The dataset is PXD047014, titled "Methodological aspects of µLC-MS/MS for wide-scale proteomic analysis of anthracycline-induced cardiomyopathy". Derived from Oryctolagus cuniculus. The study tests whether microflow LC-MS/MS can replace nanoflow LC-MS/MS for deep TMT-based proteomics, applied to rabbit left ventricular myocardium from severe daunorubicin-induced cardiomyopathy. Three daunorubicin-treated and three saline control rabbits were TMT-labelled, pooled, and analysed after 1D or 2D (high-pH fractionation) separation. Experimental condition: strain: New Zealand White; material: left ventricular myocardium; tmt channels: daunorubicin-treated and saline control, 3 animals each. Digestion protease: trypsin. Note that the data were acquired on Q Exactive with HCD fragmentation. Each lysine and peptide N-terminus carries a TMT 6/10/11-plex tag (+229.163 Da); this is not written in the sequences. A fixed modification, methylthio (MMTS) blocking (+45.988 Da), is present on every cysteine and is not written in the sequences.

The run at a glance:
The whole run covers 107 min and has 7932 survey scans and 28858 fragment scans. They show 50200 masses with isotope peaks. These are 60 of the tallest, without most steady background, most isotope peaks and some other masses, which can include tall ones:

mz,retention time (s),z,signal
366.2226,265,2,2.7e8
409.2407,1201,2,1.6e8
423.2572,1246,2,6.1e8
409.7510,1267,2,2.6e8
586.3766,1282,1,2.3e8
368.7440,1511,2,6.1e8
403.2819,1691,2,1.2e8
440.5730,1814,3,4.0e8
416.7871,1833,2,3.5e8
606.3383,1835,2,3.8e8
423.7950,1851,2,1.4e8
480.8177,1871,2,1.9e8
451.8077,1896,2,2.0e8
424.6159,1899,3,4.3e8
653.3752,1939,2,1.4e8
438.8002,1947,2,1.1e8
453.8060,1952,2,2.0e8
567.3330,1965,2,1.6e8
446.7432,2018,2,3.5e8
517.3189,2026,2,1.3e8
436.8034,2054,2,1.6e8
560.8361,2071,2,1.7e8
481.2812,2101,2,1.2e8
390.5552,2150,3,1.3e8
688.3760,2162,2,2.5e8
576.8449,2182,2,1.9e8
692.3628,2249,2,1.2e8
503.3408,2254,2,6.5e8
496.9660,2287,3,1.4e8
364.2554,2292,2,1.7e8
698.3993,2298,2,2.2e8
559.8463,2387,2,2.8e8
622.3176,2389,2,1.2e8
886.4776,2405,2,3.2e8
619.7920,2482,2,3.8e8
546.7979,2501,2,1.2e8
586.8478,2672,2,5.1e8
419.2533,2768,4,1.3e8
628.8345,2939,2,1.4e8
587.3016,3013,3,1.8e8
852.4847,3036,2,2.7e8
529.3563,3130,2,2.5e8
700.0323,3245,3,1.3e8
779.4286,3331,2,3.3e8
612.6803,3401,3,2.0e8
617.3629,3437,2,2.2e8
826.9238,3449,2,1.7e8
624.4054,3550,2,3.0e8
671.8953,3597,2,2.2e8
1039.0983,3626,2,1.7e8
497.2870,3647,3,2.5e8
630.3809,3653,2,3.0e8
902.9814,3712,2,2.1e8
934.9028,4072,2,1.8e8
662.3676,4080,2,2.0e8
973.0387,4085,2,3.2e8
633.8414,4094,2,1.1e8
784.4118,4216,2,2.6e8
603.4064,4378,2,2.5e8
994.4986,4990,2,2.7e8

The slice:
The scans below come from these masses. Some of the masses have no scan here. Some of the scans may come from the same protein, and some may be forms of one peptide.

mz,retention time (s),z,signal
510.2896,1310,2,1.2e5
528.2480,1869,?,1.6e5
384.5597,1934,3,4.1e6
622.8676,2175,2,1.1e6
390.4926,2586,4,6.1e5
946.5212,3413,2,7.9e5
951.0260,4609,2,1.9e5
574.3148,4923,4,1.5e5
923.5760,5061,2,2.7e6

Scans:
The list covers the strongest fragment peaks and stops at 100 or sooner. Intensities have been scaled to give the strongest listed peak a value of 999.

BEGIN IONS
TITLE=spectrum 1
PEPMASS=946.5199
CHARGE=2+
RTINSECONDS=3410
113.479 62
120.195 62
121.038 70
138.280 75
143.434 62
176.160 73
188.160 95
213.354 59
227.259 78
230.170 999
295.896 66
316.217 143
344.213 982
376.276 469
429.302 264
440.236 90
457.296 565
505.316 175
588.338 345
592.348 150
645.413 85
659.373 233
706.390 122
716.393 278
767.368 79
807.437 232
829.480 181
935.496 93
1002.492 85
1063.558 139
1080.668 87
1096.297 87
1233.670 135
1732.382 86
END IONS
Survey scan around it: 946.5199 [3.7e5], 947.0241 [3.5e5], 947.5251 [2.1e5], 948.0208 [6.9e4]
Assigned peaks:
  376.276 y1
  505.316 y2
  592.348 y3
  706.390 y4
  807.437 y5
  935.496 y6
  1063.558 y7
  1233.670 y9
  344.213 b1
  457.296 b2
  588.338 b3
  659.373 b4
  716.393 b5
  829.480 b6
  316.217 a1
  429.302 a2
  230.170 intact tag
Interpretation: NIMAGLQQTNSEK
Est. probability: 0.99
Protein: Calponin-homology (CH) domain-containing protein (G1TQ93)

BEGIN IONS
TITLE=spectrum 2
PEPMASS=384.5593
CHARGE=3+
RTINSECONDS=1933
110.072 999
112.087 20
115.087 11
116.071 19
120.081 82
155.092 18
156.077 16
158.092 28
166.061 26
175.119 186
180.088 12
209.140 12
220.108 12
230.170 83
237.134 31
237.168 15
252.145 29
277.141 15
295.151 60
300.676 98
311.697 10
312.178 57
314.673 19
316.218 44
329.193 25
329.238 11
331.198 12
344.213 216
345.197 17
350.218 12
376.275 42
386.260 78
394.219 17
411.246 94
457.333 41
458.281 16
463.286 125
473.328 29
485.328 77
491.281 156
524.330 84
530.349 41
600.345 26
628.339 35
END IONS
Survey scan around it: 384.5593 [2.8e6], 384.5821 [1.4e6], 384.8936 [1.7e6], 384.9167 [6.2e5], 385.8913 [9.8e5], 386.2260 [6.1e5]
Assigned peaks:
  175.119 y1
  312.178 y2
  411.246 y3
  524.330 y4
  331.198 y5^2
  344.213 b1
  491.281 b2
  628.339 b3
  314.673 b3^2
  158.092 y1-NH3
  295.151 y2-NH3
  394.219 y3-NH3
  316.218 a1
  463.286 a2
  600.345 a3
  209.140 internal-VH-CO
  237.134 internal-VH
  350.218 internal-HLV
  110.072 immonium H
  112.087 immonium R-NH3
  120.081 immonium F
  230.170 intact tag
Interpretation: NFHLVHR
Est. probability: 0.99
Protein: Multifunctional fusion protein (ALDH4A1, G1T970)

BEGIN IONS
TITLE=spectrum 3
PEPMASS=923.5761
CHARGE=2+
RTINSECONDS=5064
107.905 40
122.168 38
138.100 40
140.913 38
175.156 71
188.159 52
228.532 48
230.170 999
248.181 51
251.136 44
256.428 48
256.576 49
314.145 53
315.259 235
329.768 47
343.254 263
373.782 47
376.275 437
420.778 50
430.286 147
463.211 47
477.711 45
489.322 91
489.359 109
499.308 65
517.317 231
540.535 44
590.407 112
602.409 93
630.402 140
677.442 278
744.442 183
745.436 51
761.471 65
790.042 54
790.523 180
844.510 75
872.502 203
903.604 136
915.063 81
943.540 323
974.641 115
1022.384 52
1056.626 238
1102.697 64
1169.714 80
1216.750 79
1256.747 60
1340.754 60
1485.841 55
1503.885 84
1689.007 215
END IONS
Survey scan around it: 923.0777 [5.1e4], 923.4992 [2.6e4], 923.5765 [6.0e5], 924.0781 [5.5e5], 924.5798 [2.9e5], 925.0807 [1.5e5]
Assigned peaks:
  376.275 y1
  489.359 y2
  590.407 y3
  677.442 y4
  790.523 y5
  903.604 y6
  974.641 y7
  1102.697 y8
  1216.750 y9
  1503.885 y12
  343.254 b1
  430.286 b2
  517.317 b3
  630.402 b4
  744.442 b5
  872.502 b6
  943.540 b7
  1056.626 b8
  1169.714 b9
  1256.747 b10
  499.308 b3-H2O
  1340.754 b11-NH3
  315.259 a1
  489.322 a3
  602.409 a4
  844.510 a6
  915.063 parent-NH3^2
  314.145 internal-NQA
  230.170 intact tag
Interpretation: LSSLNQALLSTLK
Est. probability: 0.99
Protein: Calponin-homology (CH) domain-containing protein (G1TQ93)

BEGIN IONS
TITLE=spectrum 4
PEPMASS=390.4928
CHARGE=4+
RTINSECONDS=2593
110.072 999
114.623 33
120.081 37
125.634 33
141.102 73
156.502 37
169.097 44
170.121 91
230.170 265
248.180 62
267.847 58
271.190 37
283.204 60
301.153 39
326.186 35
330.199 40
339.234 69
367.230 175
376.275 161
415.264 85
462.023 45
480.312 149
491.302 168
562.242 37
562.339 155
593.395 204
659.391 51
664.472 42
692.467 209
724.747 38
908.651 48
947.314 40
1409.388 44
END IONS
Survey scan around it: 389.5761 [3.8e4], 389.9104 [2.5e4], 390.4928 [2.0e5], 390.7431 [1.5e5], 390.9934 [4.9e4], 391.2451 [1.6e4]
Assigned peaks:
  376.275 y1
  491.302 y2
  562.339 y3
  659.391 y4
  330.199 y4^2
  367.230 b1
  480.312 b2
  593.395 b3
  692.467 b4
  415.264 b5^2
  339.234 a1
  664.472 a4
  141.102 internal-AP-CO
  169.097 internal-AP
  110.072 immonium H
  230.170 intact tag
Interpretation: HLLVHAPADK
Est. probability: 0.99
Protein: ATP-citrate synthase (ACLY, A0A5F9C811)

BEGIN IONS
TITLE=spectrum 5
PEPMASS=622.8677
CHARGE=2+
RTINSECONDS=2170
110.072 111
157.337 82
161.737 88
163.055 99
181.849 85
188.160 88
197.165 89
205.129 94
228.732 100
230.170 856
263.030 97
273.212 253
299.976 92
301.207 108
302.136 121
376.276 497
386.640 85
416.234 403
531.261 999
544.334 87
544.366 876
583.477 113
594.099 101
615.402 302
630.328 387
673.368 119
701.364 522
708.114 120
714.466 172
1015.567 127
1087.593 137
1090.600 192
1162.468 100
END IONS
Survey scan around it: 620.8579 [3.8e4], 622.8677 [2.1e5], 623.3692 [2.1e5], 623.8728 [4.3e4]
Assigned peaks:
  376.276 y1
  544.366 y3
  615.402 y4
  714.466 y5
  301.207 b1
  416.234 b2
  531.261 b3
  630.328 b4
  701.364 b5
  273.212 a1
  673.368 a5
  230.170 intact tag
Interpretation: ADDVAPAK
Est. probability: 0.99
Protein: ATP-citrate synthase (ACLY, A0A5F9C811)

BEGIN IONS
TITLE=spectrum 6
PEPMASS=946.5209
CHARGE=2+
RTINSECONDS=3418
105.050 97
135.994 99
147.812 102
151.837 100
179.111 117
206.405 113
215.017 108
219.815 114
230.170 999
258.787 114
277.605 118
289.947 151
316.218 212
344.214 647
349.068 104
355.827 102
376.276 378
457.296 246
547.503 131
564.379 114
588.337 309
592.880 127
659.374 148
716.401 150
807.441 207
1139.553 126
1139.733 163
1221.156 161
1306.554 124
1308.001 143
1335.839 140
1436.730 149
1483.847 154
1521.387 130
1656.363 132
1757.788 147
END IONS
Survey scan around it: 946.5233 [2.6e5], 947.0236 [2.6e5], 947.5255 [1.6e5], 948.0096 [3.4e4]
The same precursor as scan 1 and at about the same time. Recurring here: that scan's b1, b2, b3, b4, b5, y1 and y5.
Assigned peaks:
  376.276 y1
  807.441 y5
  344.214 b1
  457.296 b2
  588.337 b3
  659.374 b4
  716.401 b5
  316.218 a1
  230.170 intact tag
Interpretation: NIMAGLQQTNSEK
Est. probability: 0.99
Protein: Calponin-homology (CH) domain-containing protein (G1TQ93)

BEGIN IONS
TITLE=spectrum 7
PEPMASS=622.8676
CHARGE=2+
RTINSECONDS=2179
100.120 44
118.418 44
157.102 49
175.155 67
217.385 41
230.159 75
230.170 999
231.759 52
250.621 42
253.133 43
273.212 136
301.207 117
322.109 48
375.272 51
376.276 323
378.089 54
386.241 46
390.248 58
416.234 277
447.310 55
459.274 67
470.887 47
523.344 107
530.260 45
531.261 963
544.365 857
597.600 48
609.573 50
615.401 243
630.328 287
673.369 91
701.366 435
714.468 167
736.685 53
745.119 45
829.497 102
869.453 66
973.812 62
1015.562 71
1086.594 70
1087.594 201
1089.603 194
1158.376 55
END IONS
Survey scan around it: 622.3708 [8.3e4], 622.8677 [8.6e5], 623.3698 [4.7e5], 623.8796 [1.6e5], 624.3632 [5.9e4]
Same precursor as scan 5 and at about the same time. Recurring here: scan 5's b2, b3, b4, b5, y1, y3, y4 and y5.
Assigned peaks:
  376.276 y1
  447.310 y2
  544.365 y3
  615.401 y4
  714.468 y5
  829.497 y6
  301.207 b1
  416.234 b2
  531.261 b3
  630.328 b4
  701.366 b5
  869.453 b7
  273.212 a1
  673.369 a5
  230.170 intact tag
Interpretation: ADDVAPAK
Est. probability: 0.99
Protein: ATP-citrate synthase (ACLY, A0A5F9C811)

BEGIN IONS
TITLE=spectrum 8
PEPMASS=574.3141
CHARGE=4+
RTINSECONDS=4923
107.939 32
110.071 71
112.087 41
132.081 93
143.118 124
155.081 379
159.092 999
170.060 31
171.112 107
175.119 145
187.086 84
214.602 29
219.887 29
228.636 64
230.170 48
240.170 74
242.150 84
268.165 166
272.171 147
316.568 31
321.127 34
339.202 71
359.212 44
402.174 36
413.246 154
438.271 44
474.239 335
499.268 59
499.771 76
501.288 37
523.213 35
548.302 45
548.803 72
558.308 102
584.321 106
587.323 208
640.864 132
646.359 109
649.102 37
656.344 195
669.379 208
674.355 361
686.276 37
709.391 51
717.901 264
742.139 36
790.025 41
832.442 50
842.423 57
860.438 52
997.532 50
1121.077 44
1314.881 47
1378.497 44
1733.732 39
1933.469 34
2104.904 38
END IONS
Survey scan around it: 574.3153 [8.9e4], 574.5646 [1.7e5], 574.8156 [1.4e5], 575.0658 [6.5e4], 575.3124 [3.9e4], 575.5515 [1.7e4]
Assigned peaks:
  175.119 y1
  272.171 y2
  413.246 y6^2
  997.532 y8
  499.268 y8^2
  548.803 y9^2
  584.321 y10^2
  640.864 y11^2
  669.379 y12^2
  717.901 y13^2
  359.212 b1
  474.239 b2
  587.323 b3
  674.355 b4
  860.438 b5
  548.302 y4-NH3
  709.391 y13-NH3^2
  656.344 b4-H2O
  842.423 b5-H2O
  646.359 a4
  832.442 a5
  143.118 internal-GL-CO
  155.081 internal-PG
  171.112 internal-GL
  242.150 internal-GLA
  268.165 internal-PGL
  339.202 internal-PGLA
  438.271 internal-PGLAV
  110.071 immonium H
  112.087 immonium R-NH3
  159.092 immonium W
  230.170 intact tag
Interpretation: EDLSWPGLAVGDLFHRPR
Est. probability: 0.99
Protein: Renin receptor (ATP6AP2, G1T923)

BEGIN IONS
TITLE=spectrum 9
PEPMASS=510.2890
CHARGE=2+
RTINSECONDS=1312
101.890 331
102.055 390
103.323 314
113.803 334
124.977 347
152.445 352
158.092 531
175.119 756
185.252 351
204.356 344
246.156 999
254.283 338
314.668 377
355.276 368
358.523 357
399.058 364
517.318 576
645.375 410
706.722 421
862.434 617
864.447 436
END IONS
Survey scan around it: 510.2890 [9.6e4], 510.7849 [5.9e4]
Assigned peaks: -
Interpretation: unassigned

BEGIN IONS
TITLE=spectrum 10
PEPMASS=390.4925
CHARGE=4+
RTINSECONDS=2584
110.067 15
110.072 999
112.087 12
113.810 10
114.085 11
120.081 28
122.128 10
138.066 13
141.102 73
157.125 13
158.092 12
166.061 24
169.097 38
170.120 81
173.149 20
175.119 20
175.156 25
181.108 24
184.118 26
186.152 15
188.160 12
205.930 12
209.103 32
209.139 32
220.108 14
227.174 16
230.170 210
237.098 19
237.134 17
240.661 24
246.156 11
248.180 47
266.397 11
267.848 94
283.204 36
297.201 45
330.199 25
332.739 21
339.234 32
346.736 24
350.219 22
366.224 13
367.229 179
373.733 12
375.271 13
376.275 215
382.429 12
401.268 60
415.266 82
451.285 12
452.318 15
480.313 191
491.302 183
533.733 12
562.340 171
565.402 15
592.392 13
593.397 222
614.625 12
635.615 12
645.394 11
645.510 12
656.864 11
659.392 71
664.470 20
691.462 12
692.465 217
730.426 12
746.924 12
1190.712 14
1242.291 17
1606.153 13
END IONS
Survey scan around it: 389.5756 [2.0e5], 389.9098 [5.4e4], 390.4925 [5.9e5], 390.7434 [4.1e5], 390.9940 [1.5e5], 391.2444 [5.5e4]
Same precursor as scan 4 and at about the same time. The peaks in common include scan 4's b3, b4, b5^2, y1, y2, y3, y4 and y4^2.
Assigned peaks:
  376.275 y1
  491.302 y2
  246.156 y2^2
  562.340 y3
  659.392 y4
  330.199 y4^2
  730.426 y5
  367.229 b1
  184.118 b1^2
  480.313 b2
  240.661 b2^2
  593.397 b3
  297.201 b3^2
  692.465 b4
  346.736 b4^2
  415.266 b5^2
  339.234 a1
  452.318 a2
  565.402 a3
  664.470 a4
  141.102 internal-AP-CO
  169.097 internal-AP
  181.108 internal-HA-CO
  209.103 internal-HA
  209.139 internal-VH-CO
  227.174 internal-LL
  237.134 internal-VH
  350.219 internal-LVH
  110.072 immonium H
  230.170 intact tag
Interpretation: HLLVHAPADK
Est. probability: 0.99
Protein: ATP-citrate synthase (ACLY, A0A5F9C811)

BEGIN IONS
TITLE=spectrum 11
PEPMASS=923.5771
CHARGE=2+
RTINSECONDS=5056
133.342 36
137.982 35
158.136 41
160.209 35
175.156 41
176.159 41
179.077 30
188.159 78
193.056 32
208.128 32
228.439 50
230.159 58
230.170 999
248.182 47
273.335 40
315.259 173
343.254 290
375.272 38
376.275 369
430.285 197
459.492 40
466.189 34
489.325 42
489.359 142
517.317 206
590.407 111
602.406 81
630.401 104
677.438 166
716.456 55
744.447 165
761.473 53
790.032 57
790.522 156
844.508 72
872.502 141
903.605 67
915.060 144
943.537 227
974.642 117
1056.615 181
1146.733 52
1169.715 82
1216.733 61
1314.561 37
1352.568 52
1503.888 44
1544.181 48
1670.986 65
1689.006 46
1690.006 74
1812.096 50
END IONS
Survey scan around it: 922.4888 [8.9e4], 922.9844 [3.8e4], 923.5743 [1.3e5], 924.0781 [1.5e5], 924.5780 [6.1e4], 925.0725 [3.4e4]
Same precursor as scan 3 and at about the same time. The peaks in common include scan 3's y2, y3, y4, y5, y6, y7, y9 and y12.
Assigned peaks:
  376.275 y1
  489.359 y2
  590.407 y3
  677.438 y4
  790.522 y5
  903.605 y6
  974.642 y7
  1216.733 y9
  1503.888 y12
  343.254 b1
  430.285 b2
  517.317 b3
  630.401 b4
  744.447 b5
  872.502 b6
  943.537 b7
  1056.615 b8
  1169.715 b9
  315.259 a1
  489.325 a3
  602.406 a4
  844.508 a6
  915.060 parent-NH3^2
  230.170 intact tag
Interpretation: LSSLNQALLSTLK
Est. probability: 0.99
Protein: Calponin-homology (CH) domain-containing protein (G1TQ93)

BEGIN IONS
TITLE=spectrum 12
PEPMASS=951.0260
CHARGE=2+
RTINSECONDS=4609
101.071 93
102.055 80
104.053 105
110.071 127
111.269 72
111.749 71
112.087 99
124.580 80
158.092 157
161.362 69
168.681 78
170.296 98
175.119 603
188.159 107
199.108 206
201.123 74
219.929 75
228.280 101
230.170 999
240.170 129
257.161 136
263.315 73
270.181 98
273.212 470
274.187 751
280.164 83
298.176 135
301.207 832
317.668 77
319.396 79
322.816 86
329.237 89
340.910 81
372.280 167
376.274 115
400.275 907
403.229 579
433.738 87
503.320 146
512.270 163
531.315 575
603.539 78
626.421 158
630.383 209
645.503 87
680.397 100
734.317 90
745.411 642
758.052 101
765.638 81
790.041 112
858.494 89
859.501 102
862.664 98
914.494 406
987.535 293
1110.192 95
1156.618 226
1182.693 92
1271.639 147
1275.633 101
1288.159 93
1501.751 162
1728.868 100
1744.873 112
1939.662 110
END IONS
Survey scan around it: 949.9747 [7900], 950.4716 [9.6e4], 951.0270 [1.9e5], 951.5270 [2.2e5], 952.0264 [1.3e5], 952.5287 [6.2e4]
Assigned peaks:
  175.119 y1
  274.187 y2
  403.229 y3
  914.494 y8
  1156.618 y10
  1271.639 y11
  1501.751 y13
  301.207 b1
  400.275 b2
  531.315 b3
  630.383 b4
  745.411 b5
  858.494 b6
  987.535 b7
  158.092 y1-NH3
  257.161 y2-NH3
  273.212 a1
  372.280 a2
  503.320 a3
  199.108 internal-PT
  201.123 internal-TV
  280.164 internal-PTV-H2O
  298.176 internal-PTV
  512.270 internal-PTVVD
  102.055 immonium E
  104.053 immonium M
  112.087 immonium R-NH3
  230.170 intact tag
Interpretation: AVMVDLEPTVVDEVR
Est. probability: 0.90
Protein: a variant or close relative of Tubulin alpha chain (TUBA1B, A0A5F9CBL0)

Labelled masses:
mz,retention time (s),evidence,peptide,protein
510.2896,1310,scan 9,unknown,-
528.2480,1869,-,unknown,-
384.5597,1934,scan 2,NFHLVHR,ALDH4A1
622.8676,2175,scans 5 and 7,ADDVAPAK,ACLY
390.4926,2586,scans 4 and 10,HLLVHAPADK,ACLY
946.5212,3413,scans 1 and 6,NIMAGLQQTNSEK,Calponin-homology (CH) domain-containing protein (G1TQ93)
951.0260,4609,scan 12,AVMVDLEPTVVDEVR,a variant or close relative of TUBA1B
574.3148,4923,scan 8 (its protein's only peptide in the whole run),EDLSWPGLAVGDLFHRPR,ATP6AP2 (rests on one peptide)
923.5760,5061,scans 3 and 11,LSSLNQALLSTLK,Calponin-homology (CH) domain-containing protein (G1TQ93)

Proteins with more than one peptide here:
- Scans 1, 3, 6 and 11: 2 peptides of Calponin-homology (CH) domain-containing protein (G1TQ93). These scans cover residues 118-130 and 612-624 of its 772 residues.
- Scans 4, 5, 7 and 10: 2 peptides of ATP-citrate synthase (ACLY, A0A5F9C811). These scans cover residues 210-219 and 503-510 of its 1131 residues.